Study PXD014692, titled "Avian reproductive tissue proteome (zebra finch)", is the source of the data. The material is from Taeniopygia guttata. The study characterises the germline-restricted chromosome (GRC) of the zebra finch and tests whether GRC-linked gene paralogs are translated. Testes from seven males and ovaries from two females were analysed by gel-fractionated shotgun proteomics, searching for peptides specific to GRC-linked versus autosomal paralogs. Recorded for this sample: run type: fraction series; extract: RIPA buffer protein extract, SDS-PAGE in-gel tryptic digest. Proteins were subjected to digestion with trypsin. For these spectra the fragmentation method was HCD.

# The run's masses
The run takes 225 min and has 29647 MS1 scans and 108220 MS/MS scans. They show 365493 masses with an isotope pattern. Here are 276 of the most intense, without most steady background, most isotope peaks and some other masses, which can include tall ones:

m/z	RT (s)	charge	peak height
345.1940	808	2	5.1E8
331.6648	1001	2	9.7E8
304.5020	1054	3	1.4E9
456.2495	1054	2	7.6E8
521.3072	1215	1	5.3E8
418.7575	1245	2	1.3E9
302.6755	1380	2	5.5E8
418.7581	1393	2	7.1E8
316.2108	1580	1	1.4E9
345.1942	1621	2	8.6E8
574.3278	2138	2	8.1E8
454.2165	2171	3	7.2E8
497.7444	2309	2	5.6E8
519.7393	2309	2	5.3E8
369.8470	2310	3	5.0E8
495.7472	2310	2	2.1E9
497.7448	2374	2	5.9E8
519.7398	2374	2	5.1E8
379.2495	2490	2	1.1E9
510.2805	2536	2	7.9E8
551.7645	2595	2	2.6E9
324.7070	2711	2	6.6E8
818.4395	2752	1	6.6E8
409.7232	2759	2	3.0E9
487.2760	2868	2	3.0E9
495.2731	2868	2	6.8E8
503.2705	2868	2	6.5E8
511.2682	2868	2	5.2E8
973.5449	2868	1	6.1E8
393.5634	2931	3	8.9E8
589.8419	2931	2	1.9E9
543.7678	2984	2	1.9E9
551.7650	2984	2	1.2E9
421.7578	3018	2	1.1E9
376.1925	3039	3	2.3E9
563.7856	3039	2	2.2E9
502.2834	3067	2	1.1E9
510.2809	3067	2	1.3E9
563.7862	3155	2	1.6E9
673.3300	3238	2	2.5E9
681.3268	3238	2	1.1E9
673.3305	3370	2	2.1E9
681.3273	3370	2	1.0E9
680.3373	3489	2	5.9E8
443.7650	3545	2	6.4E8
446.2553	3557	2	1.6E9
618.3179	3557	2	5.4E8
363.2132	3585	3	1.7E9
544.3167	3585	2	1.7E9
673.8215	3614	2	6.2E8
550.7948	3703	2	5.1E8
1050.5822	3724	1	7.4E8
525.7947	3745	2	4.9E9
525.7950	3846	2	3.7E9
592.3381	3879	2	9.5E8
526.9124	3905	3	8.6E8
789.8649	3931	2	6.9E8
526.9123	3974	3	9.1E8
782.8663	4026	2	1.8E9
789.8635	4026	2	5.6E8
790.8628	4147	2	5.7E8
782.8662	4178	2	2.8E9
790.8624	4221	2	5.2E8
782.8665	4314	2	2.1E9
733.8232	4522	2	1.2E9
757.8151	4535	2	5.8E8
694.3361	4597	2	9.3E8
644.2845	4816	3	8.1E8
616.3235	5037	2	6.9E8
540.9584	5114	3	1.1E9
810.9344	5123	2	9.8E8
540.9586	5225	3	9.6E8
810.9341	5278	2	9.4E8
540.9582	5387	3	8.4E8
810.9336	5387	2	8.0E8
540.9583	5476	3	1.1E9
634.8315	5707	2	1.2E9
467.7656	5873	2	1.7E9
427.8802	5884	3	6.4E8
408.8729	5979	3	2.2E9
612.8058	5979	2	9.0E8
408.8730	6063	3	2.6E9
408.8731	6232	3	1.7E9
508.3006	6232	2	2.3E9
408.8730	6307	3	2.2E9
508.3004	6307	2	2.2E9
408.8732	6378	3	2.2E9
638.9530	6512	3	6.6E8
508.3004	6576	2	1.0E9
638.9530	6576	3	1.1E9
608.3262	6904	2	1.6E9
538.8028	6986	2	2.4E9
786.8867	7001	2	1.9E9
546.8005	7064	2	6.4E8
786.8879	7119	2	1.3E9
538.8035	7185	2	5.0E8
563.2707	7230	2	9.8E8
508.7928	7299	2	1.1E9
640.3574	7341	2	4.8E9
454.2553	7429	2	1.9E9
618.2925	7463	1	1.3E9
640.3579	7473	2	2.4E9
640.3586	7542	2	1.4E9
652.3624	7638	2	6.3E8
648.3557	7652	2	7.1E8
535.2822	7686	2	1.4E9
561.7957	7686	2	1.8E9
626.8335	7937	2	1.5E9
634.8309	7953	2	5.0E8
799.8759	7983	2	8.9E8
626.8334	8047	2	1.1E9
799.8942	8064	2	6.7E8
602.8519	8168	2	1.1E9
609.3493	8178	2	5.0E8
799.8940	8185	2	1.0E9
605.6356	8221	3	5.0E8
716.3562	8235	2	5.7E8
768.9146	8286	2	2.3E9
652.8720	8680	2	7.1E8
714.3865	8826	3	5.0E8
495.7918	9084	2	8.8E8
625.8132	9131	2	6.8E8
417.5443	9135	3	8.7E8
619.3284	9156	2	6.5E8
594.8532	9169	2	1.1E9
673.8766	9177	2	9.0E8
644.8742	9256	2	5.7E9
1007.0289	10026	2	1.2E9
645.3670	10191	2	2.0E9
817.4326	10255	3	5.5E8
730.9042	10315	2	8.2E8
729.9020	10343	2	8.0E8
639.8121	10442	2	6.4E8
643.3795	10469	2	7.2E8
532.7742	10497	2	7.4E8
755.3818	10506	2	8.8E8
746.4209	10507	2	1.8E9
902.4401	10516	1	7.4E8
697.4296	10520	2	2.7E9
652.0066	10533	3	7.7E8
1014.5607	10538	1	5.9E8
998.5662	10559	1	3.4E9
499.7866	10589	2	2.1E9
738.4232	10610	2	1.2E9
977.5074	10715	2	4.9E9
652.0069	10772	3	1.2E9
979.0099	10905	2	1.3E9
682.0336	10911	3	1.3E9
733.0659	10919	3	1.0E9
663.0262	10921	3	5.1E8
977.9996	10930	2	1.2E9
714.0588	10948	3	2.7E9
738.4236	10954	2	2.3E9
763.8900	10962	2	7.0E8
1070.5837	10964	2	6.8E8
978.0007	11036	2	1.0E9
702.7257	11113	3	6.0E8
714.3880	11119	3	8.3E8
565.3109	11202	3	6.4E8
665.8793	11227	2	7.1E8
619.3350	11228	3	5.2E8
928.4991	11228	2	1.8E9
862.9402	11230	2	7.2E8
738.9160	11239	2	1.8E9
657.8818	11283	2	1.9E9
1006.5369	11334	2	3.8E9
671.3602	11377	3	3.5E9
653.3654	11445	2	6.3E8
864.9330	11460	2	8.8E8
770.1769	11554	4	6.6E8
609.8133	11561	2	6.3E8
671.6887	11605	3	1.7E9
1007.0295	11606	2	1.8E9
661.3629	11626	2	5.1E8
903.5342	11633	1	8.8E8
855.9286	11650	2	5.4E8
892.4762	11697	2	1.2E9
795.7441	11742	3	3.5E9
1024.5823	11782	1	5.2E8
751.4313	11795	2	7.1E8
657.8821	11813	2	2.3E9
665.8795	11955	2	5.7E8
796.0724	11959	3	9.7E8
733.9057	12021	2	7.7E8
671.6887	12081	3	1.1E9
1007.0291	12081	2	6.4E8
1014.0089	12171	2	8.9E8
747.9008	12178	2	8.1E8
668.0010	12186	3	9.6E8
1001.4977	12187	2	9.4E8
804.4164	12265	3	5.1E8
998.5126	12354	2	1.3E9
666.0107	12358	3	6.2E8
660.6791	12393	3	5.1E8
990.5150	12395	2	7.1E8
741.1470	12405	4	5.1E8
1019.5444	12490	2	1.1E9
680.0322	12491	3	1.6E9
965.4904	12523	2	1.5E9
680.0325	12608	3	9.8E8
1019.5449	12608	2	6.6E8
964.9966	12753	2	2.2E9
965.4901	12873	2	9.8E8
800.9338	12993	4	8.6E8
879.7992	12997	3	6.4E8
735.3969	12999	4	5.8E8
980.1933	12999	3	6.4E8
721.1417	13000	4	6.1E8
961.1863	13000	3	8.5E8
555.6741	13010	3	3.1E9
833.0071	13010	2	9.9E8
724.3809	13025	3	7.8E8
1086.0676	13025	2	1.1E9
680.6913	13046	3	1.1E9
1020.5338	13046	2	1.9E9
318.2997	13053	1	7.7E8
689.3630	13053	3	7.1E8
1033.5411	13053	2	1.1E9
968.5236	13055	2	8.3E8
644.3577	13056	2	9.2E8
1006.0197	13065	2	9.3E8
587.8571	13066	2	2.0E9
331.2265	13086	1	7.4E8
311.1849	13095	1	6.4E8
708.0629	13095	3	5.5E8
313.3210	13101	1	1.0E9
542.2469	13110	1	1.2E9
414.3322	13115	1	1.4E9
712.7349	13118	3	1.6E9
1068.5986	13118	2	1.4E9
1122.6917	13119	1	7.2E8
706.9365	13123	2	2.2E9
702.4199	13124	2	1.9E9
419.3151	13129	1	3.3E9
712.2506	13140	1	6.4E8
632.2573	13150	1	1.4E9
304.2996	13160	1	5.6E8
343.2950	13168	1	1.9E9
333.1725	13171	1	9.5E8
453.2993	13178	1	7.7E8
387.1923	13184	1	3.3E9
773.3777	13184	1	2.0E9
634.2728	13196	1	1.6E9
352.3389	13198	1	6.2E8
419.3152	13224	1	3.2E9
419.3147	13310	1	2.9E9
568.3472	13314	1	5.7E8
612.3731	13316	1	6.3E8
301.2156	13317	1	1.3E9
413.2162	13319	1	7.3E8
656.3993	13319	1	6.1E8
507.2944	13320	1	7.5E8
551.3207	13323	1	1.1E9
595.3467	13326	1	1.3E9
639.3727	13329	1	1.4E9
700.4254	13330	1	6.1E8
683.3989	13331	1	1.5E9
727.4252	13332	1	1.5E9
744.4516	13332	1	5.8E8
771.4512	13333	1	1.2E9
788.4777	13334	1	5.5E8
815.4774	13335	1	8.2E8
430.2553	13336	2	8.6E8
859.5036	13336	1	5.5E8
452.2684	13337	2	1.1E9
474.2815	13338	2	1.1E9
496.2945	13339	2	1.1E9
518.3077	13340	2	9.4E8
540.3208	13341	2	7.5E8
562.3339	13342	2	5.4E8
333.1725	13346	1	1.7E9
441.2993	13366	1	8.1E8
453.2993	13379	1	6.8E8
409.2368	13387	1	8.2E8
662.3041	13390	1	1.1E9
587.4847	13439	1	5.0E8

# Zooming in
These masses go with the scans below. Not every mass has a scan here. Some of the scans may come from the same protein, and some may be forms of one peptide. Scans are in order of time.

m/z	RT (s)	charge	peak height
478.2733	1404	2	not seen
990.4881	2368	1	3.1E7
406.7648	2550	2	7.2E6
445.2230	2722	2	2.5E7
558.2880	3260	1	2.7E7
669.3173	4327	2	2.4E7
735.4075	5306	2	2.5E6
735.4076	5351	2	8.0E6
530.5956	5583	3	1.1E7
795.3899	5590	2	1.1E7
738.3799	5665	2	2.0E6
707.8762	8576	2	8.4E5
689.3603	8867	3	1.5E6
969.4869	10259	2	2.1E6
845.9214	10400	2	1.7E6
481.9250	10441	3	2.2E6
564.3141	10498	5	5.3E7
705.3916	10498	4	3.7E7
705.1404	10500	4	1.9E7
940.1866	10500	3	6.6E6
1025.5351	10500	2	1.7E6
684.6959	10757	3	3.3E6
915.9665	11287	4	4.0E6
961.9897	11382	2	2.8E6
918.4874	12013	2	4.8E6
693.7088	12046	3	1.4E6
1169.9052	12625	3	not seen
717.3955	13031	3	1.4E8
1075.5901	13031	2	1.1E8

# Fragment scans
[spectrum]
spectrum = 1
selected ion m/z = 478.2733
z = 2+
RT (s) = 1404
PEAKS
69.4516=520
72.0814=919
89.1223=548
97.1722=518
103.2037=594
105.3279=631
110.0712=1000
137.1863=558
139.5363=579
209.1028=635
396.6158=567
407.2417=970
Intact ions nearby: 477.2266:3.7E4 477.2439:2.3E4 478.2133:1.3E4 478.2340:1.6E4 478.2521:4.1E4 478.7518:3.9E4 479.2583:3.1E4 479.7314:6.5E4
Ions assigned: none
Match: unknown

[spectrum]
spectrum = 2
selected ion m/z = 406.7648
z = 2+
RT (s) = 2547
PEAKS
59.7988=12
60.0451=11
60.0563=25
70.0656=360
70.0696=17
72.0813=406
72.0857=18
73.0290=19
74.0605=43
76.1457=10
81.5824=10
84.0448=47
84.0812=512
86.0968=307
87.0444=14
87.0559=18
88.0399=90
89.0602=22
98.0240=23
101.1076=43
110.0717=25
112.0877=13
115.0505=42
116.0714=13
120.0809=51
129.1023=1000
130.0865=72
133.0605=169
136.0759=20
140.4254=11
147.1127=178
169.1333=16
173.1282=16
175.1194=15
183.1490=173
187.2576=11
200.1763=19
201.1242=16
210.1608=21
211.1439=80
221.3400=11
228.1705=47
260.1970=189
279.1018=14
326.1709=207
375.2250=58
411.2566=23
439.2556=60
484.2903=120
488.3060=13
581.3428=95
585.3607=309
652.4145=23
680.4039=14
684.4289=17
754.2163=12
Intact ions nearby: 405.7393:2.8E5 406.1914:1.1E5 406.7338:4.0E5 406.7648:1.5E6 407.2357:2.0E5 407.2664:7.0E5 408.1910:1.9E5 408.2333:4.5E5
Ions assigned: 147.1127 [y_1 +K], 260.1970 [y_2 +L], 375.2250 [y_3 +D], 488.3060 [y_4 +L], 585.3607 [y_5 +P], 684.4289 [y_6 +V], 228.1705 [b_2 +KV], 129.1023 [y_1-H2O], 130.0865 [y_1-NH3], 210.1608 [b_2-H2O], 211.1439 [b_2-NH3], 101.1076 [a_1], 200.1763 [a_2], 326.1709 [int PLD], 439.2556 [int PLDL], 70.0656 [imm. P], 72.0813 [imm. V], 84.0812 [imm. K-NH3], 86.0968 [imm. L/I], 88.0399 [imm. D]
Match: KVPLDLK, 99%
From: Cytochrome b-c1 complex subunit Rieske, mitochondrial (B5FYB1)

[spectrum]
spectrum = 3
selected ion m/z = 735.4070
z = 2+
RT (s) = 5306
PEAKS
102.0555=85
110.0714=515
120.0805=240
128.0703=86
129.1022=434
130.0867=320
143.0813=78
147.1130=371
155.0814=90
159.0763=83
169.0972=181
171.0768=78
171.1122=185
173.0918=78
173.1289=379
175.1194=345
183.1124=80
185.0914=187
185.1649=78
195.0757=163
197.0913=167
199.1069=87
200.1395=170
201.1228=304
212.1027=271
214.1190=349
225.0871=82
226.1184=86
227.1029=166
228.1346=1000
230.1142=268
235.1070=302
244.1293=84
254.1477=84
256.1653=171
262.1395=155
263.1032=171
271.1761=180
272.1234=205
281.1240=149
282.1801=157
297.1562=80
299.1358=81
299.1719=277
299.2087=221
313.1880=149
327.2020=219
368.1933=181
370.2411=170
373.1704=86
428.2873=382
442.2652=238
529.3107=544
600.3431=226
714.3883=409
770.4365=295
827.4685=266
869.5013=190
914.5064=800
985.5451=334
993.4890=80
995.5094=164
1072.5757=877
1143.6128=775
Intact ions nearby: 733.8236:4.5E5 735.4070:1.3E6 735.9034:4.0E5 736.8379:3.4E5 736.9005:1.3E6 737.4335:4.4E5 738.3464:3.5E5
Ions assigned: 175.1194 [y_1 +R], 529.3107 [y_5], 600.3431 [y_6 +A], 714.3883 [y_7 +N], 827.4685 [y_8 +L], 914.5064 [y_9 +S], 985.5451 [y_10 +A], 1072.5757 [y_11 +S], 1143.6128 [y_12 +A], 228.1346 [b_3 +GGL], 327.2020 [b_4 +V], 200.1395 [a_3], 299.2087 [a_4], 212.1027 [int ASA-H2O], 230.1142 [int ASA], 299.1719 [int LNA]
Match: GGLVASASLNAPASVR, 99%
From: Cytochrome b-c1 complex subunit Rieske, mitochondrial (B5FYB1)

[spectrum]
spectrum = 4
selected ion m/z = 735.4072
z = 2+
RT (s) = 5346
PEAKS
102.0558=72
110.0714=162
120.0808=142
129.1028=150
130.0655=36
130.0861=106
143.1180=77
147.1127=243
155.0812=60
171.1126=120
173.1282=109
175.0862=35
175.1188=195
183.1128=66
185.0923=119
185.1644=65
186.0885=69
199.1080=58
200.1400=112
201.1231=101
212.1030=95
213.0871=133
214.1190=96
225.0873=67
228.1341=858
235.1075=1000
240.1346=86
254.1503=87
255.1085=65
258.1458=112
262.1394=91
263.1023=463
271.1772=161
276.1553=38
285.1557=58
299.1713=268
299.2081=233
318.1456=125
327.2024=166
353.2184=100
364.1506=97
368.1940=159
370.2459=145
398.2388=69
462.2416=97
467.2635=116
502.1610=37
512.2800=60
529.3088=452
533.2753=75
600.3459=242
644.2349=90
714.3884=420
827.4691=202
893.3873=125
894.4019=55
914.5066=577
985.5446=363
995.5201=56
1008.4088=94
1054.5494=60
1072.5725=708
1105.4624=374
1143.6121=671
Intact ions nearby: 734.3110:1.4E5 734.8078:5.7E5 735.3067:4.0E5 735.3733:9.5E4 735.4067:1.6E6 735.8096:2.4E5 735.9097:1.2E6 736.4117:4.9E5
Same precursor as scan 3. Recurring here: scan 3's y_5, y_6, y_7, y_8, y_9, y_10, y_11 and y_12.
Ions assigned: 175.1188 [y_1 +R], 529.3088 [y_5], 600.3459 [y_6 +A], 714.3884 [y_7 +N], 827.4691 [y_8 +L], 914.5066 [y_9 +S], 985.5446 [y_10 +A], 1072.5725 [y_11 +S], 1143.6121 [y_12 +A], 228.1341 [b_3 +GGL], 327.2024 [b_4 +V], 398.2388 [b_5 +A], 512.2800 [y_5-NH3], 467.2635 [b_6-H2O], 200.1400 [a_3], 299.2081 [a_4], 370.2459 [a_5], 143.1180 [int GL-CO], 171.1126 [int GL], 173.1282 [int SL-CO], 183.1128 [int SL-H2O], 186.0885 [int NA], 201.1231 [int SL], 240.1346 [int APA], 258.1458 [int VAS], 299.1713 [int LNA]
Match: GGLVASASLNAPASVR, 99%
From: Cytochrome b-c1 complex subunit Rieske, mitochondrial (B5FYB1)

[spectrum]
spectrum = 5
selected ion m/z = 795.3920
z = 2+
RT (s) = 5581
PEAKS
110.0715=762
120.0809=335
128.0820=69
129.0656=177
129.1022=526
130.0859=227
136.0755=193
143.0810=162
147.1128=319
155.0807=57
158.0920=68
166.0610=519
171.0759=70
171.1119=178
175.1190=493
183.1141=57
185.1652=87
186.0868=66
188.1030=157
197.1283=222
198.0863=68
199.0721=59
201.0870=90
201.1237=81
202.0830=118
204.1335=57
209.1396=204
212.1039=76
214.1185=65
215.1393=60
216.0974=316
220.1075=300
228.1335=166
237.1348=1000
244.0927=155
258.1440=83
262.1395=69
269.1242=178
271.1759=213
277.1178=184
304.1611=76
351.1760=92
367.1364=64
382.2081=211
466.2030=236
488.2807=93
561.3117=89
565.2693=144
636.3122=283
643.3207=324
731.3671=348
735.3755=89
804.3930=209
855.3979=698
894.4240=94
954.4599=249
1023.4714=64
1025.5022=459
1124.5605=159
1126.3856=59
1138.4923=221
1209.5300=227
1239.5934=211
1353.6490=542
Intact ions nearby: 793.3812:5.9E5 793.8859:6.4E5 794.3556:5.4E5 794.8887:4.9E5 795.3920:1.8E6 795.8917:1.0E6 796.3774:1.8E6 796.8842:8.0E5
Ions assigned: 175.1190 [y_1 +R], 643.3207 [y_5], 855.3979 [y_7 +PD], 954.4599 [y_8 +V], 1025.5022 [y_9 +A], 1124.5605 [y_10 +V], 1239.5934 [y_11 +D], 1353.6490 [y_12 +N], 237.1348 [b_2 +VH], 351.1760 [b_3 +N], 466.2030 [b_4 +D], 565.2693 [b_5 +V], 636.3122 [b_6 +A], 735.3755 [b_7 +V], 158.0920 [y_1-NH3], 209.1396 [a_2], 171.1119 [int VA], 197.1283 [int VP], 367.1364 [int HND], 110.0715 [imm. H], 120.0809 [imm. F], 136.0755 [imm. Y]
Match: VHNDVAVPDFSAYR, 99%
From: Cytochrome b-c1 complex subunit Rieske, mitochondrial (B5FYB1)

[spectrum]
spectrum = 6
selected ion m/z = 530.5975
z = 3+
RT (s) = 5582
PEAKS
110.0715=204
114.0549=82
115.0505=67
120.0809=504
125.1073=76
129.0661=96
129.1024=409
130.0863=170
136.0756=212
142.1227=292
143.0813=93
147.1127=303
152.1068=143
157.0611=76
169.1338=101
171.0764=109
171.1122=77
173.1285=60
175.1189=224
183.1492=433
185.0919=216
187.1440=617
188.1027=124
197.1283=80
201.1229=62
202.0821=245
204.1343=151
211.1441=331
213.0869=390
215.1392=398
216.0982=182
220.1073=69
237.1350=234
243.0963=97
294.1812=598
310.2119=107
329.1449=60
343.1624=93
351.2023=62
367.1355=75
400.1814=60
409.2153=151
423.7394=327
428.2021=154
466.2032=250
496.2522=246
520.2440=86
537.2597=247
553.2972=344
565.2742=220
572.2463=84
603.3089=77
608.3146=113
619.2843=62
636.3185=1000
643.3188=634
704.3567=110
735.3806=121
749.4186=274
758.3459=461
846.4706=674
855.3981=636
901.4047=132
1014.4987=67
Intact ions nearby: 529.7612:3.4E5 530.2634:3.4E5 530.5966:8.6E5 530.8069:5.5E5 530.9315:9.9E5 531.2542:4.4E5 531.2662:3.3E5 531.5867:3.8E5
Same neutral mass as scan 5, in a different charge state and at about the same time. The peaks in common include scan 5's b_2, b_4, b_5, b_6, b_7, y_1, y_5 and y_7.
Ions assigned: 175.1189 [y_1 +R], 409.2153 [y_3 +AY], 496.2522 [y_4 +S], 643.3188 [y_5 +F], 758.3459 [y_6 +D], 855.3981 [y_7 +P], 428.2021 [y_7(2+)], 237.1350 [b_2 +VH], 466.2032 [b_4 +ND], 565.2742 [b_5 +V], 636.3185 [b_6 +A], 735.3806 [b_7 +V], 619.2843 [b_6-NH3], 608.3146 [a_6], 329.1449 [int NDV], 367.1355 [int HND], 400.1814 [int NDVA], 110.0715 [imm. H], 120.0809 [imm. F], 136.0756 [imm. Y]
Match: VHNDVAVPDFSAYR, 99%
From: Cytochrome b-c1 complex subunit Rieske, mitochondrial (B5FYB1)

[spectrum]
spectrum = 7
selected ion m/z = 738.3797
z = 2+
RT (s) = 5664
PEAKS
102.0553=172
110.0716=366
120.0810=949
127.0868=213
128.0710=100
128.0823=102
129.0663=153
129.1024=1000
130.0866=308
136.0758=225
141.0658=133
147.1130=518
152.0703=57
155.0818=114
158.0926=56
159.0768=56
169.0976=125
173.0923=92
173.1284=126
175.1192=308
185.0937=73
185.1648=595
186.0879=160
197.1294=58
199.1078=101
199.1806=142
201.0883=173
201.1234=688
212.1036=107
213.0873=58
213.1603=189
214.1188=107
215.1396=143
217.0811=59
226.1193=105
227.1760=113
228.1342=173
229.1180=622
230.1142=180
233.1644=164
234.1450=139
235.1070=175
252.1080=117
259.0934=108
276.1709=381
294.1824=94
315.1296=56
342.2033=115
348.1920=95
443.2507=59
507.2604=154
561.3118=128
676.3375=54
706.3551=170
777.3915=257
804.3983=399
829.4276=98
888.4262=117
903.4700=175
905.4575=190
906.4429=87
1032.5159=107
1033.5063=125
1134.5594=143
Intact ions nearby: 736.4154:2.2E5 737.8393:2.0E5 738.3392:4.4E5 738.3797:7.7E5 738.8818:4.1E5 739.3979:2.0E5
Ions assigned: 147.1130 [y_1 +K], 234.1450 [y_2 +S], 507.2604 [y_4 +C[+57.0215]L], 706.3551 [y_6 +AQ], 777.3915 [y_7 +A], 905.4575 [y_8 +Q], 1033.5063 [y_9 +Q], 1134.5594 [y_10 +T], 229.1180 [b_2 +DL], 342.2033 [b_3 +L], 443.2507 [b_4 +T], 129.1024 [y_1-H2O], 130.0866 [y_1-NH3], 888.4262 [y_8-NH3], 201.1234 [a_2]
Match: DLLTQQAAQC[+57.0215]LSK, 99%
From: Heterogeneous nuclear ribonucleoprotein U-like protein 2 (HNRNPUL2, A0A674GYL8)

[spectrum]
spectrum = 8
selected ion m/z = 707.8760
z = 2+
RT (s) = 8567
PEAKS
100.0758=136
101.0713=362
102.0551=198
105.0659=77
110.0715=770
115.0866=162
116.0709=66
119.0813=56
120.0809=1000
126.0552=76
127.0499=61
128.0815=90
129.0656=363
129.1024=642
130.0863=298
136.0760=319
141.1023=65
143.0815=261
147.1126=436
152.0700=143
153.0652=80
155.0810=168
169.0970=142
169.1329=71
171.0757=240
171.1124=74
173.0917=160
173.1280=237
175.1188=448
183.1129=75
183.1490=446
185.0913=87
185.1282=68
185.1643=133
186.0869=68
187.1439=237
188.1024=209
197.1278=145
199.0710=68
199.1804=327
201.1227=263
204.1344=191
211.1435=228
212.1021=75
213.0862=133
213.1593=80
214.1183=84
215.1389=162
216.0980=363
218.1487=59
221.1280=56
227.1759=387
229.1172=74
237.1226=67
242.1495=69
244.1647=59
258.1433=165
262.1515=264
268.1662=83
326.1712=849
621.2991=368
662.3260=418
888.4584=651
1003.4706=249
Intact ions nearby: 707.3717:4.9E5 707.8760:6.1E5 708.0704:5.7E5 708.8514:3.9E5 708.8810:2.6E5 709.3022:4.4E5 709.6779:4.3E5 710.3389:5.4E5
Ions assigned: 175.1188 [y_1 +R], 262.1515 [y_2 +S], 621.2991 [y_5 +PFD], 888.4584 [y_8 +PAV], 1003.4706 [y_9 +D], 201.1227 [b_2 +SL], 183.1129 [b_2-H2O], 173.1280 [a_2], 268.1662 [int PAV], 326.1712 [int PLD], 120.0809 [imm. F]
Match: SLPLDPAVPFDSR as its M+1 isotope, 99%
From: NADPH:adrenodoxin oxidoreductase, mitochondrial (FADS6, H0ZEV3)

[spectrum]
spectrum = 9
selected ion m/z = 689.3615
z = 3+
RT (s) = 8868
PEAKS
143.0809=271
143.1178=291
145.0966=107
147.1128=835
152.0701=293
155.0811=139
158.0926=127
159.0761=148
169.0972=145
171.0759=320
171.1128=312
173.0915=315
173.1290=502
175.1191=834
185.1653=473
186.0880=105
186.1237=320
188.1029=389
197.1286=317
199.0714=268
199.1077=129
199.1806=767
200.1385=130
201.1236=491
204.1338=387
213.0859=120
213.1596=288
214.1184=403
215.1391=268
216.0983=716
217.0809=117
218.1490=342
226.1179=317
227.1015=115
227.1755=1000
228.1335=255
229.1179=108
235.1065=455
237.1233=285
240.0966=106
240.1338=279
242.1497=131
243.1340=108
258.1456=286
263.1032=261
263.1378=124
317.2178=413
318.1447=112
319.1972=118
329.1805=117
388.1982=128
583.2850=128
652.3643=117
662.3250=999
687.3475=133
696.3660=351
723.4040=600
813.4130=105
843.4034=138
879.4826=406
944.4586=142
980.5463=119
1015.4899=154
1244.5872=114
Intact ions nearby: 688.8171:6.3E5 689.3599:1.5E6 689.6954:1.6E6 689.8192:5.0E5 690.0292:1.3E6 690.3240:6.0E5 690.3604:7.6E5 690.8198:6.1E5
Ions assigned: 147.1128 [y_1 +K], 218.1490 [y_2 +A], 317.2178 [y_3 +V], 652.3643 [y_6 +TAY], 723.4040 [y_7 +A], 879.4826 [y_9 +GV], 980.5463 [y_10 +T], 186.1237 [b_2 +KG], 583.2850 [b_5 +FSY], 696.3660 [b_6 +L], 843.4034 [b_7 +M[+15.9949]], 944.4586 [b_8 +T], 1015.4899 [b_9 +A], 1244.5872 [b_12 +ATG], 200.1385 [y_2-H2O], 201.1236 [y_2-NH3], 169.0972 [b_2-NH3], 158.0926 [b_3-H2O(2+)], 228.1335 [int GVA], 240.1338 [int TGV-H2O], 258.1456 [int TGV], 329.1805 [int ATGV]
Match: KGFSYLM[+15.9949]TAATGVATAYVAK, 99%
From: Cytochrome b-c1 complex subunit Rieske, mitochondrial (B5FYB1)

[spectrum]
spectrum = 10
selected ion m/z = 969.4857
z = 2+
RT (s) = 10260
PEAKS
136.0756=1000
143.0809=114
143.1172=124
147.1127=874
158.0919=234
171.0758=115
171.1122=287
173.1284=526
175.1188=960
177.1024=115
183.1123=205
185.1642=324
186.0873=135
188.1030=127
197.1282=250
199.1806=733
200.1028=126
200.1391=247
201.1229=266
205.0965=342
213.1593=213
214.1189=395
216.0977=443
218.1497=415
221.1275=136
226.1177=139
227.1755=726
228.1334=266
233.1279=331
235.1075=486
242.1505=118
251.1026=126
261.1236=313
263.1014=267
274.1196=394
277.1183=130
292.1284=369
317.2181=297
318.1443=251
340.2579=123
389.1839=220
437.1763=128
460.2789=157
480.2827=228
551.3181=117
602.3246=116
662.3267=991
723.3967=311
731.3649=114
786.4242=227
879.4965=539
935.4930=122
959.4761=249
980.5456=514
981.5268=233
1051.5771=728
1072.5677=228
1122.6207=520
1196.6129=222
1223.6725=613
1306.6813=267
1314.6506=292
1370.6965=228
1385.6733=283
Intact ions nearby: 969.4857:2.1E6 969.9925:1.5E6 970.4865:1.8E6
Against scan 9, this peptide measures about 128.11 Da lighter. Recurring here: that scan's y_1, y_2, y_3, y_7, y_9 and y_10.
Ions assigned: 147.1127 [y_1 +K], 218.1497 [y_2 +A], 317.2181 [y_3 +V], 480.2827 [y_4 +Y], 551.3181 [y_5 +A], 723.3967 [y_7 +AT], 879.4965 [y_9 +GV], 980.5456 [y_10 +T], 1051.5771 [y_11 +A], 1122.6207 [y_12 +A], 1223.6725 [y_13 +T], 1370.6965 [y_14 +M[+15.9949]], 205.0965 [b_2 +GF], 292.1284 [b_3 +S], 200.1391 [y_2-H2O], 201.1229 [y_2-NH3], 274.1196 [b_3-H2O], 437.1763 [b_4-H2O], 177.1024 [a_2], 228.1334 [int GVA], 136.0756 [imm. Y]
Match: GFSYLM[+15.9949]TAATGVATAYVAK, 99%
From: Cytochrome b-c1 complex subunit Rieske, mitochondrial (B5FYB1)

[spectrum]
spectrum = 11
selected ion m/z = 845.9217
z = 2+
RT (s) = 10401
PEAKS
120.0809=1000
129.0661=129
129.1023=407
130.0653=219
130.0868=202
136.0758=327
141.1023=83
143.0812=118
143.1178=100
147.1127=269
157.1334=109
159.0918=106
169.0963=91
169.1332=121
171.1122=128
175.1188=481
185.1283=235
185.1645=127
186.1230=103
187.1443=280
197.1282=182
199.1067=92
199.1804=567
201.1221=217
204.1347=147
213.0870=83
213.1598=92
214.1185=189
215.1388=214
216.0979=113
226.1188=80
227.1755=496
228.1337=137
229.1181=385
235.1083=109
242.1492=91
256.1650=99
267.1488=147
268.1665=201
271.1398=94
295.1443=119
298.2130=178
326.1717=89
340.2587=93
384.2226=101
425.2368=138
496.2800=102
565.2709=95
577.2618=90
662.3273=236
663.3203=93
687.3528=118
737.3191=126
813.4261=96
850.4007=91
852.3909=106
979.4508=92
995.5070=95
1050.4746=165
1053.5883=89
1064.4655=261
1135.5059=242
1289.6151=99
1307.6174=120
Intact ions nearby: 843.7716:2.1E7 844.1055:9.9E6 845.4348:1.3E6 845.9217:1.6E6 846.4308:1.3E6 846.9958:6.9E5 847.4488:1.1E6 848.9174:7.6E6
Ions assigned: 147.1127 [y_1 +K], 577.2618 [y_4 +WDE], 852.3909 [y_6 +FQ], 1064.4655 [y_8 +PD], 1135.5059 [y_9 +A], 229.1181 [b_2 +VE], 129.1023 [y_1-H2O], 130.0868 [y_1-NH3], 425.2368 [b_4-H2O], 201.1221 [a_2], 120.0809 [imm. F], 159.0918 [imm. W]
Match: VELTIAPDFQWDEK, 90%
From: Activating signal cointegrator 1 complex subunit 3 (A0A674H8S4)

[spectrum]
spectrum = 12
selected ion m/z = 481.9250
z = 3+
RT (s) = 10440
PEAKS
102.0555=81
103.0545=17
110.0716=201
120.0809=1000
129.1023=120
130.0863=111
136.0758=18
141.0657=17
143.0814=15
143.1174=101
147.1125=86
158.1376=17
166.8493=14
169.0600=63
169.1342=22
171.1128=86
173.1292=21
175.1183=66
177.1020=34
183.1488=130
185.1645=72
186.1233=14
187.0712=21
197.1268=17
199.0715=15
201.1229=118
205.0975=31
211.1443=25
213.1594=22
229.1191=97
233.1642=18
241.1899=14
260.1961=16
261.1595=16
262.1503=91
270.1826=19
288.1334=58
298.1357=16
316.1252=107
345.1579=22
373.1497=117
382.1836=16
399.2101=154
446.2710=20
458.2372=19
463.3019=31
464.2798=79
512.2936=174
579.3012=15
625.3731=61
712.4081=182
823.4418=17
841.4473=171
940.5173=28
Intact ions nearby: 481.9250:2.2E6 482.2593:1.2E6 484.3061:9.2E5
Ions assigned: 175.1183 [y_1 +R], 262.1503 [y_2 +S], 399.2101 [y_3 +H], 512.2936 [y_4 +L], 625.3731 [y_5 +I], 712.4081 [y_6 +S], 841.4473 [y_7 +E], 940.5173 [y_8 +V], 187.0712 [b_2 +EG], 382.1836 [y_3-NH3], 823.4418 [y_7-H2O], 169.0600 [b_2-H2O], 316.1252 [b_3-H2O], 373.1497 [b_4-H2O], 102.0555 [a_1], 143.1174 [int GL-CO], 171.1128 [int GL], 173.1292 [int SI-CO], 177.1020 [int GF-CO], 185.1645 [int LV-CO], 201.1229 [int SI], 205.0975 [int GF], 213.1594 [int LV], 229.1191 [int VE], 270.1826 [int GLV], 110.0716 [imm. H], 120.0809 [imm. F]
Match: EGFGLVESILHSR, 99%
From: NADPH:adrenodoxin oxidoreductase, mitochondrial (FADS6, H0ZEV3)

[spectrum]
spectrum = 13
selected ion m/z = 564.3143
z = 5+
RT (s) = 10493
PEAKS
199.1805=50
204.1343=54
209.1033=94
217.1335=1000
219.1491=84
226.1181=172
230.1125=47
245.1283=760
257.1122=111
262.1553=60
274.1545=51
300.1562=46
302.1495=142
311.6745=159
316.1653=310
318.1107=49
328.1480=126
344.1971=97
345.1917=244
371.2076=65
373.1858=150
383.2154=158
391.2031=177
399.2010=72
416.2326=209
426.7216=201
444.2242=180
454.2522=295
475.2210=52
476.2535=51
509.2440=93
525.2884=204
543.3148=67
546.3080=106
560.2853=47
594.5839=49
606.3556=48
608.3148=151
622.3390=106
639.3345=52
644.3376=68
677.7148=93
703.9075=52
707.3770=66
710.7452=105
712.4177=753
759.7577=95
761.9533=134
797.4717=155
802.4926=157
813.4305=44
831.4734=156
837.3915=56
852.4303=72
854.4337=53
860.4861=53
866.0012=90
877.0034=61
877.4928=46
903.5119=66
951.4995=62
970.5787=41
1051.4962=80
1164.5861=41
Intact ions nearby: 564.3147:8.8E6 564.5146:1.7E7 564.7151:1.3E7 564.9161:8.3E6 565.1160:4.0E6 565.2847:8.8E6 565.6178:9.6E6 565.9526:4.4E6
Ions assigned: 383.2154 [y_3 +AHR], 454.2522 [y_4 +A], 525.2884 [y_5 +A], 622.3390 [y_6 +P], 311.6745 [y_6(2+)], 903.5119 [y_9 +PLA], 712.4177 [y_14(2+)], 761.9533 [y_15(2+) +V], 797.4717 [y_16(2+) +A], 866.0012 [y_17(2+) +H], 677.7148 [y_21(3+)], 710.7452 [y_22(3+) +V], 759.7577 [y_23(3+) +F], 226.1181 [b_3 +AGP], 373.1858 [b_4 +F], 444.2242 [b_5 +A], 703.9075 [y_14-NH3(2+)], 345.1917 [a_4], 416.2326 [a_5], 230.1125 [int SAA], 302.1495 [int GPF], 316.1653 [int PFA], 344.1971 [int PFV], 560.2853 [int PFAPF]
Match: AGPFAPFVSAAAHAVPGPLRPLAPAAAHR, 99%
From: Cytochrome b-c1 complex subunit Rieske, mitochondrial (B5FYB1)

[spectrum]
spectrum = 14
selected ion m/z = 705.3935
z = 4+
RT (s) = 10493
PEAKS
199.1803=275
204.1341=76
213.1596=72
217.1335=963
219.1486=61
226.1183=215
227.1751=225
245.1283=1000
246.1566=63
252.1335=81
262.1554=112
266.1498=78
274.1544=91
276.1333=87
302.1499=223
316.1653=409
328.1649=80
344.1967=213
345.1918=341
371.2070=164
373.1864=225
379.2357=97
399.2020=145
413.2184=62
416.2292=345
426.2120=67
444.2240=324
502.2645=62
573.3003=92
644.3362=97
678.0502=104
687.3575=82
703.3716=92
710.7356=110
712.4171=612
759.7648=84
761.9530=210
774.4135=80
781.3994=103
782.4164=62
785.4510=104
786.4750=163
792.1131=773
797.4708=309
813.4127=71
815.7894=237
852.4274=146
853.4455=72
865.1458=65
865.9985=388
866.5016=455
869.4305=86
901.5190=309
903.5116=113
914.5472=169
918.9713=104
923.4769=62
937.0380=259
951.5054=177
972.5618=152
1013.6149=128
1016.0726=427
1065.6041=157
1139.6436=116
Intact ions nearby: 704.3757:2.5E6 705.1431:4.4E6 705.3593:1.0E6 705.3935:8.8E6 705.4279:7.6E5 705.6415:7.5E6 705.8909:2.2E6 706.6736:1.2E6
Ions assigned: 903.5116 [y_9], 712.4171 [y_14(2+)], 761.9530 [y_15(2+) +V], 797.4708 [y_16(2+) +A], 865.9985 [y_17(2+) +H], 901.5190 [y_18(2+) +A], 937.0380 [y_19(2+) +A], 972.5618 [y_20(2+) +A], 1016.0726 [y_21(2+) +S], 1065.6041 [y_22(2+) +V], 710.7356 [y_22(3+)], 759.7648 [y_23(3+) +F], 792.1131 [y_24(3+) +P], 815.7894 [y_25(3+) +A], 226.1183 [b_3 +AGP], 373.1864 [b_4 +F], 444.2240 [b_5 +A], 426.2120 [b_5-H2O], 345.1918 [a_4], 416.2292 [a_5], 252.1335 [int PGP], 302.1499 [int GPF], 316.1653 [int PFA], 344.1967 [int PFV], 379.2357 [int PLAP], 413.2184 [int PFAP], 502.2645 [int PFVSA], 573.3003 [int PFVSAA], 866.5016 [y_17(2+) iso1]
Match: AGPFAPFVSAAAHAVPGPLRPLAPAAAHR as its M+1 isotope, 99%
From: Cytochrome b-c1 complex subunit Rieske, mitochondrial (B5FYB1)

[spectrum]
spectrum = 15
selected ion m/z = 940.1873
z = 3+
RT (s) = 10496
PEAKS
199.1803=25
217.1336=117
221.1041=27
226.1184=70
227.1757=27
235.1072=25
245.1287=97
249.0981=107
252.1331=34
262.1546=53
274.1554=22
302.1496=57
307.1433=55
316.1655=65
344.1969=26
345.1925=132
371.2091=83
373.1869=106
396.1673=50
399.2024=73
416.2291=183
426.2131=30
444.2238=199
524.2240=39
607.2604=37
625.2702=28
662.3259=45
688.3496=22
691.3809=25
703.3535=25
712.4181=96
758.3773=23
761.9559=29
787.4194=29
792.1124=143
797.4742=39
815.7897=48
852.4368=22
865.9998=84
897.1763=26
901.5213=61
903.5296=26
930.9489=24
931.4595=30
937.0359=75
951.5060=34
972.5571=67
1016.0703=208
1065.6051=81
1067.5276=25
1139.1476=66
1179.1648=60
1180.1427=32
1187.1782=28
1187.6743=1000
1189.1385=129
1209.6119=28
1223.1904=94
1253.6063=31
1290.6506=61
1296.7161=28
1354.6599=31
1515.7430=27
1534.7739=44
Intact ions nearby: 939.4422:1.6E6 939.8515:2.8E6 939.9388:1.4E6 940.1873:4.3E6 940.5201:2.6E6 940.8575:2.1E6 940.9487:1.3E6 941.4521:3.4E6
Ions assigned: 903.5296 [y_9], 712.4181 [y_14(2+)], 761.9559 [y_15(2+) +V], 797.4742 [y_16(2+) +A], 865.9998 [y_17(2+) +H], 901.5213 [y_18(2+) +A], 937.0359 [y_19(2+) +A], 972.5571 [y_20(2+) +A], 1016.0703 [y_21(2+) +S], 1065.6051 [y_22(2+) +V], 1139.1476 [y_23(2+) +F], 1187.6743 [y_24(2+) +P], 1223.1904 [y_25(2+) +A], 1296.7161 [y_26(2+) +F], 226.1184 [b_3 +AGP], 373.1869 [b_4 +F], 444.2238 [b_5 +A], 688.3496 [b_7 +PF], 787.4194 [b_8 +V], 1179.1648 [y_24-NH3(2+)], 426.2131 [b_5-H2O], 345.1925 [a_4], 416.2291 [a_5], 217.1336 [int PF-CO], 245.1287 [int PF], 252.1331 [int PGP], 302.1496 [int GPF], 316.1655 [int PFA], 344.1969 [int PFV]
Match: AGPFAPFVSAAAHAVPGPLRPLAPAAAHR as its M+1 isotope, 99%
From: Cytochrome b-c1 complex subunit Rieske, mitochondrial (B5FYB1)

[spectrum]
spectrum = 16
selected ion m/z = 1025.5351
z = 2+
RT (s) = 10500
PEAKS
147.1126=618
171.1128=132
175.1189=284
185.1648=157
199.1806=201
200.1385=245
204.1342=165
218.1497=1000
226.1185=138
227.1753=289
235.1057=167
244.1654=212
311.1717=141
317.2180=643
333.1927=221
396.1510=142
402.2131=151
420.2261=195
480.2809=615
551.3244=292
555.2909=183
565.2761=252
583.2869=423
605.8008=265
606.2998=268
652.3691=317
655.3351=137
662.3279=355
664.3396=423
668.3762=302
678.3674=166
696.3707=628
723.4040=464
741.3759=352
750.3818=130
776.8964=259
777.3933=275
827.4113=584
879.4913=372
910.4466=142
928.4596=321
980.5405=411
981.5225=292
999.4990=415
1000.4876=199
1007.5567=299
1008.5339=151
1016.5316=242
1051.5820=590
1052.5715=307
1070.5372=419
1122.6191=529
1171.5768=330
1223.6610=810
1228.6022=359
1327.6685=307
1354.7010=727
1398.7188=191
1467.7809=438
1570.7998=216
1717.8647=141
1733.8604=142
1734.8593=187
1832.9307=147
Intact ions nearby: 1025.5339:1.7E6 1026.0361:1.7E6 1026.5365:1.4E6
Relative to scan 9, this peptide measures about 16.01 Da lighter. Shared peaks include that scan's b_6, y_1, y_2, y_3, y_6, y_7, y_9 and y_10. Moved by the same mass: scan 9's b_7 to 827.4113, b_8 to 928.4596, b_9 to 999.4990, b_12 to 1228.6022.
Ions assigned: 147.1126 [y_1 +K], 218.1497 [y_2 +A], 317.2180 [y_3 +V], 480.2809 [y_4 +Y], 551.3244 [y_5 +A], 652.3691 [y_6 +T], 723.4040 [y_7 +A], 879.4913 [y_9 +GV], 980.5405 [y_10 +T], 1051.5820 [y_11 +A], 1122.6191 [y_12 +A], 1223.6610 [y_13 +T], 1354.7010 [y_14 +M], 1467.7809 [y_15 +L], 1717.8647 [y_17 +SY], 333.1927 [b_3 +KGF], 420.2261 [b_4 +S], 583.2869 [b_5 +Y], 696.3707 [b_6 +L], 827.4113 [b_7 +M], 928.4596 [b_8 +T], 999.4990 [b_9 +A], 1070.5372 [b_10 +A], 1171.5768 [b_11 +T], 1228.6022 [b_12 +G], 1327.6685 [b_13 +V], 664.3396 [b_13(2+)], 1398.7188 [b_14 +A], 750.3818 [b_15(2+) +T], 1570.7998 [b_16 +A], 1733.8604 [b_17 +Y], 1832.9307 [b_18 +V], 200.1385 [y_2-H2O], 402.2131 [b_4-H2O], 565.2761 [b_5-H2O], 678.3674 [b_6-H2O], 910.4466 [b_8-H2O], 605.8008 [b_12-H2O(2+)], 606.2998 [b_12-NH3(2+)], 655.3351 [b_13-H2O(2+)], 741.3759 [b_15-H2O(2+)], 776.8964 [b_16-H2O(2+)], 777.3933 [b_16-NH3(2+)], 555.2909 [a_5], 668.3762 [a_6], 1016.5316 [precursor-H2O(2+)], 171.1128 [int VA], 235.1057 [int FS], 1734.8593 [b_17 iso1]
Match: KGFSYLMTAATGVATAYVAK, 99%
From: Cytochrome b-c1 complex subunit Rieske, mitochondrial (B5FYB1)

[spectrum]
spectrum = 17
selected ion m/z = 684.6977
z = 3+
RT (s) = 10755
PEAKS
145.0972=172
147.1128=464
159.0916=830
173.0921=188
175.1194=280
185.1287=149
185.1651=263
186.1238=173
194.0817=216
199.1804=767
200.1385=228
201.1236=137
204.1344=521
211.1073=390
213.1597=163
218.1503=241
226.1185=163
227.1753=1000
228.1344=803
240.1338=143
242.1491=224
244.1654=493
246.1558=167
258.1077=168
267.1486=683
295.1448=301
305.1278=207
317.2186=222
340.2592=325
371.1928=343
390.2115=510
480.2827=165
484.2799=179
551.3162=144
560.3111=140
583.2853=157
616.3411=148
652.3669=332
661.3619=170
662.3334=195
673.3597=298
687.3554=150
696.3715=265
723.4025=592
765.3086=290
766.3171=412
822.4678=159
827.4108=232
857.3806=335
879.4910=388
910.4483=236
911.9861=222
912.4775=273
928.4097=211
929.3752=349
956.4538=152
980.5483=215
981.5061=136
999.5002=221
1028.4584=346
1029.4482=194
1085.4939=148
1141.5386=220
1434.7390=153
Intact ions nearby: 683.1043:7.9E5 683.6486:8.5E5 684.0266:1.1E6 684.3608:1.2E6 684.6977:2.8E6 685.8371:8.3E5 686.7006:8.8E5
Ions assigned: 147.1128 [y_1 +K], 218.1503 [y_2 +A], 317.2186 [y_3 +V], 480.2827 [y_4 +Y], 551.3162 [y_5 +A], 652.3669 [y_6 +T], 723.4025 [y_7 +A], 822.4678 [y_8 +V], 879.4910 [y_9 +G], 980.5483 [y_10 +T], 186.1238 [b_2 +KG], 583.2853 [b_5 +FSY], 696.3715 [b_6 +L], 827.4108 [b_7 +M], 999.5002 [b_9 +TA], 200.1385 [y_2-H2O], 201.1236 [y_2-NH3], 910.4483 [b_8-H2O], 228.1344 [int GVA]
Match: KGFSYLMTAATGVATAYVAK as its M+2 isotope, 99%
From: Cytochrome b-c1 complex subunit Rieske, mitochondrial (B5FYB1)

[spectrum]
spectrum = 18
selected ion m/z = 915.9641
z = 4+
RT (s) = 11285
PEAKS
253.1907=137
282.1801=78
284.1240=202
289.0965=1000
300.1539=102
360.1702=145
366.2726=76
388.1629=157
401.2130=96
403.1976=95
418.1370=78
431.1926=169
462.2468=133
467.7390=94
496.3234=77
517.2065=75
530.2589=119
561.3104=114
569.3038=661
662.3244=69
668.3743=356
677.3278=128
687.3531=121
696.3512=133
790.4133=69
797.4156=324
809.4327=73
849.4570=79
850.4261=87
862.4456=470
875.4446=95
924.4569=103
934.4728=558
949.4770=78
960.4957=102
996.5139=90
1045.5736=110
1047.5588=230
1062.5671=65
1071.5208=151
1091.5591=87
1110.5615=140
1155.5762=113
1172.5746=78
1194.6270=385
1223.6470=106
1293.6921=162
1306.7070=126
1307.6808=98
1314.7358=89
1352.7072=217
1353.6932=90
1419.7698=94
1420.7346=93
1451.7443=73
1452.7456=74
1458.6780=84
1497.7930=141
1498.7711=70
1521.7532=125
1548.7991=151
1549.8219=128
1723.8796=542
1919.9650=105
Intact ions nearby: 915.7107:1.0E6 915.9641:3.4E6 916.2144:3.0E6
Ions assigned: 401.2130 [y_3 +PER], 569.3038 [y_5 +PA], 668.3743 [y_6 +V], 797.4156 [y_7 +E], 934.4728 [y_8 +H], 467.7390 [y_8(2+)], 1047.5588 [y_9 +I], 1194.6270 [y_10 +F], 1293.6921 [y_11 +V], 1497.7930 [y_13 +GF], 1723.8796 [y_15 +PE], 862.4456 [y_15(2+)], 960.4957 [y_17(2+) +PV], 289.0965 [b_3 +GC[+57.0215]A], 388.1629 [b_4 +V], 517.2065 [b_5 +E], 1458.6780 [b_13], 360.1702 [a_4], 282.1801 [int PLA], 284.1240 [int PEG], 300.1539 [int AVE], 431.1926 [int PEGF], 530.2589 [int PEGFV], 677.3278 [int PEGFVF]
Match: GC[+57.0215]AVELNFGQRPEPLAPVPEGFVFIHEVPAPER as its M+2 isotope, 70%; or GC[+57.0215]AVELN[+0.9840]FGQRPEPLAPVPEGFVFIHEVPAPER as its M+1 isotope, 15%
A deamidated peptide is hard to tell from a heavier isotope of the unmodified one.
From: Heterogeneous nuclear ribonucleoprotein U-like protein 2 (HNRNPUL2, A0A674GYL8)

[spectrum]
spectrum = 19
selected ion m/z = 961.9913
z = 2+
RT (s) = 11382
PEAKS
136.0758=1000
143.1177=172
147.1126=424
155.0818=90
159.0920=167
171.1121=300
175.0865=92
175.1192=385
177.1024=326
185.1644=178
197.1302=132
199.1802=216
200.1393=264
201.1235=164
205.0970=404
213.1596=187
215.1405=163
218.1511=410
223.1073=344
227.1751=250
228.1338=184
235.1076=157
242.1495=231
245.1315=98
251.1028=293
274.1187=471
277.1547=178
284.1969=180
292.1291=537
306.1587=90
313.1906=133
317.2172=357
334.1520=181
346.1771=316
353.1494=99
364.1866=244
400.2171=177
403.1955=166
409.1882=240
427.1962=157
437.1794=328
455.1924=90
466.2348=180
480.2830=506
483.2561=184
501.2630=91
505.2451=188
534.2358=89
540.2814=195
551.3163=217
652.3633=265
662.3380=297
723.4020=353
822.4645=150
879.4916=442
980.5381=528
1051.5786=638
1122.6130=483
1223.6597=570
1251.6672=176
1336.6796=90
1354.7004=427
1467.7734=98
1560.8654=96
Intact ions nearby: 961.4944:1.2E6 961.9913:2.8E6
Ions assigned: 147.1126 [y_1 +K], 218.1511 [y_2 +A], 317.2172 [y_3 +V], 480.2830 [y_4 +Y], 551.3163 [y_5 +A], 652.3633 [y_6 +T], 723.4020 [y_7 +A], 822.4645 [y_8 +V], 879.4916 [y_9 +G], 980.5381 [y_10 +T], 1051.5786 [y_11 +A], 1122.6130 [y_12 +A], 1223.6597 [y_13 +T], 1354.7004 [y_14 +M], 1467.7734 [y_15 +L], 205.0970 [b_2 +GF], 292.1291 [b_3 +S], 455.1924 [b_4 +Y], 200.1393 [y_2-H2O], 201.1235 [y_2-NH3], 1336.6796 [y_14-H2O], 274.1187 [b_3-H2O], 437.1794 [b_4-H2O], 177.1024 [a_2], 427.1962 [a_4], 143.1177 [int VA-CO], 171.1121 [int VA], 223.1073 [int SY-CO], 228.1338 [int GVA], 235.1076 [int FS], 245.1315 [int LM], 251.1028 [int SY], 277.1547 [int YL], 346.1771 [int LMT], 364.1866 [int SYL], 136.0758 [imm. Y]
Match: GFSYLMTAATGVATAYVAK as its M+1 isotope, 99%
From: Cytochrome b-c1 complex subunit Rieske, mitochondrial (B5FYB1)

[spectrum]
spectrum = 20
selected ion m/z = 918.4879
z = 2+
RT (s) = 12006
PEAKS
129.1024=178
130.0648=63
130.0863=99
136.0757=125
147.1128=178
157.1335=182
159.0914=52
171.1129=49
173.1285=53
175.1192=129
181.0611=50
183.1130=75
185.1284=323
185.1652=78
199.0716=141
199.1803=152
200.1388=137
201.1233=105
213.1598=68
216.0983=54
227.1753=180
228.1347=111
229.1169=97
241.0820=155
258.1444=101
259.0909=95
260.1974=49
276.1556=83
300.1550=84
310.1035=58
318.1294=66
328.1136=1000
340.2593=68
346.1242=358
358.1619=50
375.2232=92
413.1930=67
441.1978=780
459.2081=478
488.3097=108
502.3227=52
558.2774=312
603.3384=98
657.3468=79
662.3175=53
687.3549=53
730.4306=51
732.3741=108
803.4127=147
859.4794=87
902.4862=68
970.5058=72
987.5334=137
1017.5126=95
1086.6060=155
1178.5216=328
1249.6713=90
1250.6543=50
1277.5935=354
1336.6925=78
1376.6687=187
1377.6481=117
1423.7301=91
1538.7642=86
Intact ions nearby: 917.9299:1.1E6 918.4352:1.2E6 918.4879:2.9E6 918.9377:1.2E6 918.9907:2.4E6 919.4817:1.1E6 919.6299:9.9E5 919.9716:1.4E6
Ions assigned: 147.1128 [y_1 +K], 260.1974 [y_2 +L], 502.3227 [y_4 +EI], 730.4306 [y_6 +LD], 859.4794 [y_7 +E], 987.5334 [y_8 +Q], 1086.6060 [y_9 +V], 1249.6713 [y_10 +Y], 1336.6925 [y_11 +S], 1423.7301 [y_12 +S], 1538.7642 [y_13 +D], 185.1284 [b_2 +IA], 129.1024 [y_1-H2O], 130.0863 [y_1-NH3], 970.5058 [y_8-NH3], 157.1335 [a_2], 136.0757 [imm. Y]
Match: IALDSSYVQELDEILK, 99%
From: Testis expressed 12 (A0A674GNV9)

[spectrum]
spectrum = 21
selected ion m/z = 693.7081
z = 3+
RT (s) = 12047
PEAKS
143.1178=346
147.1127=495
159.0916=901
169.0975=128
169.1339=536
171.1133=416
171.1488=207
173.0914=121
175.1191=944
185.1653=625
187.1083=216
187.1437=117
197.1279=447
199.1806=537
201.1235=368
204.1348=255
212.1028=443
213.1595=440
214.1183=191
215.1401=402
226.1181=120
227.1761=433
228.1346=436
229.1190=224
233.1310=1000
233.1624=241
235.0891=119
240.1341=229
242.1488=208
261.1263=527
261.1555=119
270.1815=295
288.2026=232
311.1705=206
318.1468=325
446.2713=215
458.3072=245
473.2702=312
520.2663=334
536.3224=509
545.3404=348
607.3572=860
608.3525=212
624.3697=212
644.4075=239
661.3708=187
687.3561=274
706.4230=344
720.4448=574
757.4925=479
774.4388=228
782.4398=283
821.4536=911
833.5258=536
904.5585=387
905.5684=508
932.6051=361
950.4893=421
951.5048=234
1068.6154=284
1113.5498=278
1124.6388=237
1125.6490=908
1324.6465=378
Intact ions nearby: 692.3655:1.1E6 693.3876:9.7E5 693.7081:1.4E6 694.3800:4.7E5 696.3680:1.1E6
Ions assigned: 175.1191 [y_1 +R], 288.2026 [y_2 +L], 536.3224 [y_4 +TF], 607.3572 [y_5 +A], 706.4230 [y_6 +V], 821.4536 [y_7 +D], 950.4893 [y_8 +E], 1113.5498 [y_9 +Y], 1324.6465 [y_11 +PN], 213.1595 [b_2 +LV], 270.1815 [b_3 +G], 624.3697 [b_7-H2O], 185.1653 [a_2]
Match: LVGLSATLPNYEDVATFLR, 99%
From: Activating signal cointegrator 1 complex subunit 3 (A0A674H8S4)

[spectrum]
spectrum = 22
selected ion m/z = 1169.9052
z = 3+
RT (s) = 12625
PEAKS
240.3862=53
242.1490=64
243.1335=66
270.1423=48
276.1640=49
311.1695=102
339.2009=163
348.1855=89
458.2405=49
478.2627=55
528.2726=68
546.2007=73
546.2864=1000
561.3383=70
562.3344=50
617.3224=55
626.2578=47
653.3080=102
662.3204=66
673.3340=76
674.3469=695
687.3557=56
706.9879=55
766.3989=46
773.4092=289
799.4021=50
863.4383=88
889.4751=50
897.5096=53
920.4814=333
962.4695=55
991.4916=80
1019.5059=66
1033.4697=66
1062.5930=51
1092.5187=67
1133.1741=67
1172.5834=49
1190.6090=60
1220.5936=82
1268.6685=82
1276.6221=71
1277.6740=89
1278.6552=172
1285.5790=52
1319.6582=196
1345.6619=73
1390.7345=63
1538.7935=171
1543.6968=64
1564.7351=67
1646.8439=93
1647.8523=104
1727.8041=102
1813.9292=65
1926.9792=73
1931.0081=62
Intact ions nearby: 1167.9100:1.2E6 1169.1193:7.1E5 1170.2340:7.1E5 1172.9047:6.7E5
Ions assigned: 348.1855 [y_4], 546.2864 [y_6 +PT], 617.3224 [y_7 +A], 674.3469 [y_8 +G], 773.4092 [y_9 +V], 920.4814 [y_10 +F], 1564.7351 [y_16], 1727.8041 [y_17 +Y], 653.3080 [b_5], 863.4383 [b_7 +PI], 991.4916 [b_8 +Q], 1220.5936 [b_10 +TQ], 1319.6582 [b_11 +V], 528.2726 [y_6-H2O], 1345.6619 [y_14-H2O], 673.3340 [y_14-H2O(2+)], 1926.9792 [b_16-NH3], 242.1490 [int IQ], 270.1423 [int APT], 339.2009 [int PIQ]
Match: FPFFNPIQTQVFNTVYNSDDNVFVGAPTGSGK, 90%
From: Activating signal cointegrator 1 complex subunit 3 (A0A674H8S4)

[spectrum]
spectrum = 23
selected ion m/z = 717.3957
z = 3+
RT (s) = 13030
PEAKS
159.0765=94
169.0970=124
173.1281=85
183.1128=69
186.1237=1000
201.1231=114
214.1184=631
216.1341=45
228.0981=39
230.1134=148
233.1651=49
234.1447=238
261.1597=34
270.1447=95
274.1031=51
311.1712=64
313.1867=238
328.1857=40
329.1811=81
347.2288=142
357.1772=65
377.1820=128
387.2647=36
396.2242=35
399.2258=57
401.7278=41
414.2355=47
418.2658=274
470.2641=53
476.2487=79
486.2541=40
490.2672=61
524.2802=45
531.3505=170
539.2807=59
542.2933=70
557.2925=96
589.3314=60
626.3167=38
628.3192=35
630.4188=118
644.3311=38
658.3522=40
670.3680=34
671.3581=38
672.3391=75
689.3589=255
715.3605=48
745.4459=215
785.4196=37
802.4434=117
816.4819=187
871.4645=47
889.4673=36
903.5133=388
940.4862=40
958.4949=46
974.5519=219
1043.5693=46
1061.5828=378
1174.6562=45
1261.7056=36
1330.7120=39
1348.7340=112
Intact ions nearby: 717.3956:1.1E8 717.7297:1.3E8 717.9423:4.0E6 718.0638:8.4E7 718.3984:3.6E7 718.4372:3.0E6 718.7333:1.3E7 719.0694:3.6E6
Ions assigned: 234.1447 [y_2 +SK], 347.2288 [y_3 +L], 418.2658 [y_4 +A], 531.3505 [y_5 +L], 630.4188 [y_6 +V], 745.4459 [y_7 +D], 816.4819 [y_8 +A], 903.5133 [y_9 +S], 974.5519 [y_10 +A], 1061.5828 [y_11 +S], 1261.7056 [y_13 +SL], 1348.7340 [y_14 +S], 214.1184 [b_2 +NV], 313.1867 [b_3 +V], 414.2355 [b_4 +T], 542.2933 [b_5 +Q], 689.3589 [b_6 +F], 802.4434 [b_7 +I], 216.1341 [y_2-H2O], 201.1231 [y_4-NH3(2+)], 1043.5693 [y_11-H2O], 1330.7120 [y_14-H2O], 396.2242 [b_4-H2O], 524.2802 [b_5-H2O], 672.3391 [b_6-NH3], 785.4196 [b_7-NH3], 871.4645 [b_8-H2O], 958.4949 [b_9-H2O], 186.1237 [a_2], 159.0765 [int SA], 230.1134 [int TQ], 233.1651 [int FI-CO], 261.1597 [int FI], 274.1031 [int SAD], 311.1712 [int VTQ-H2O], 328.1857 [int DVL], 329.1811 [int VTQ], 377.1820 [int TQF], 399.2258 [int ADVL], 476.2487 [int VTQF], 490.2672 [int TQFI]
Match: NVVTQFISSLSASADVLALSK, 99%
From: Cytochrome b-c1 complex subunit Rieske, mitochondrial (B5FYB1)

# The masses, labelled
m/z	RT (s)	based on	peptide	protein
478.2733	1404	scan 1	unassigned	-
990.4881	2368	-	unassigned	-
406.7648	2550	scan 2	KVPLDLK	Cytochrome b-c1 complex subunit Rieske, mitochondrial (B5FYB1)
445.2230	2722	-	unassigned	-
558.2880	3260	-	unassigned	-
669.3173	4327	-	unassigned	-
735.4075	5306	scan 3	GGLVASASLNAPASVR	Cytochrome b-c1 complex subunit Rieske, mitochondrial (B5FYB1)
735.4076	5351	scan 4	GGLVASASLNAPASVR	Cytochrome b-c1 complex subunit Rieske, mitochondrial (B5FYB1)
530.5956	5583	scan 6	VHNDVAVPDFSAYR	Cytochrome b-c1 complex subunit Rieske, mitochondrial (B5FYB1)
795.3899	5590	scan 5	VHNDVAVPDFSAYR	Cytochrome b-c1 complex subunit Rieske, mitochondrial (B5FYB1)
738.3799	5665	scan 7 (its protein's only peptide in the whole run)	DLLTQQAAQC[+57.0215]LSK	HNRNPUL2 (rests on one peptide)
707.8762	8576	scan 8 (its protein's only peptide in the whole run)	SLPLDPAVPFDSR as its M+1 isotope	FADS6 (rests on one peptide)
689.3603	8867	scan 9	KGFSYLM[+15.9949]TAATGVATAYVAK	Cytochrome b-c1 complex subunit Rieske, mitochondrial (B5FYB1)
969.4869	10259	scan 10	GFSYLM[+15.9949]TAATGVATAYVAK	Cytochrome b-c1 complex subunit Rieske, mitochondrial (B5FYB1)
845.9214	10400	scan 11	VELTIAPDFQWDEK	Activating signal cointegrator 1 complex subunit 3 (A0A674H8S4)
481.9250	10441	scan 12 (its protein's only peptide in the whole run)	EGFGLVESILHSR	FADS6 (rests on one peptide)
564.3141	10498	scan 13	AGPFAPFVSAAAHAVPGPLRPLAPAAAHR	Cytochrome b-c1 complex subunit Rieske, mitochondrial (B5FYB1)
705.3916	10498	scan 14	AGPFAPFVSAAAHAVPGPLRPLAPAAAHR as its M+1 isotope	Cytochrome b-c1 complex subunit Rieske, mitochondrial (B5FYB1)
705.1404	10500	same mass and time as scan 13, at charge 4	AGPFAPFVSAAAHAVPGPLRPLAPAAAHR	Cytochrome b-c1 complex subunit Rieske, mitochondrial (B5FYB1)
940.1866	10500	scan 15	AGPFAPFVSAAAHAVPGPLRPLAPAAAHR as its M+1 isotope	Cytochrome b-c1 complex subunit Rieske, mitochondrial (B5FYB1)
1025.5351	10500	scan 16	KGFSYLMTAATGVATAYVAK	Cytochrome b-c1 complex subunit Rieske, mitochondrial (B5FYB1)
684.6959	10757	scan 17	KGFSYLMTAATGVATAYVAK as its M+2 isotope	Cytochrome b-c1 complex subunit Rieske, mitochondrial (B5FYB1)
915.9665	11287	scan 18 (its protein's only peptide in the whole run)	GC[+57.0215]AVELNFGQRPEPLAPVPEGFVFIHEVPAPER as its M+2 isotope (uncertain)	HNRNPUL2 (rests on one peptide)
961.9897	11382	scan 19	GFSYLMTAATGVATAYVAK as its M+1 isotope	Cytochrome b-c1 complex subunit Rieske, mitochondrial (B5FYB1)
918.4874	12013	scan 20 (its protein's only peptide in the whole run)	IALDSSYVQELDEILK	Testis expressed 12 (A0A674GNV9) (rests on one peptide)
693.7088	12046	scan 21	LVGLSATLPNYEDVATFLR	Activating signal cointegrator 1 complex subunit 3 (A0A674H8S4)
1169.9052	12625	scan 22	FPFFNPIQTQVFNTVYNSDDNVFVGAPTGSGK	Activating signal cointegrator 1 complex subunit 3 (A0A674H8S4)
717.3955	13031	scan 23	NVVTQFISSLSASADVLALSK	Cytochrome b-c1 complex subunit Rieske, mitochondrial (B5FYB1)
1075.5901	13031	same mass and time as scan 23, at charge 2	NVVTQFISSLSASADVLALSK	Cytochrome b-c1 complex subunit Rieske, mitochondrial (B5FYB1)

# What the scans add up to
- Scans 2, 3, 4, 5, 6, 9, 10, 13, 14, 15, 16, 17, 19 and 23: 7 peptides of Cytochrome b-c1 complex subunit Rieske, mitochondrial (B5FYB1). These scans cover residues 8-36, 39-45, 61-76, 78-91 and 110-150 of its 273 residues.
- Scans 7 and 18: 2 peptides of Heterogeneous nuclear ribonucleoprotein U-like protein 2 (HNRNPUL2, A0A674GYL8). These scans cover residues 446-478 and 549-561 of its 787 residues.
- Scans 8 and 12: 2 peptides of NADPH:adrenodoxin oxidoreductase, mitochondrial (FADS6, H0ZEV3). These scans cover residues 384-396 and 457-469 of its 512 residues.
- Scans 11, 21 and 22: 3 peptides of Activating signal cointegrator 1 complex subunit 3 (A0A674H8S4). These scans cover residues 648-666, 1200-1213 and 1325-1356 of its 2136 residues.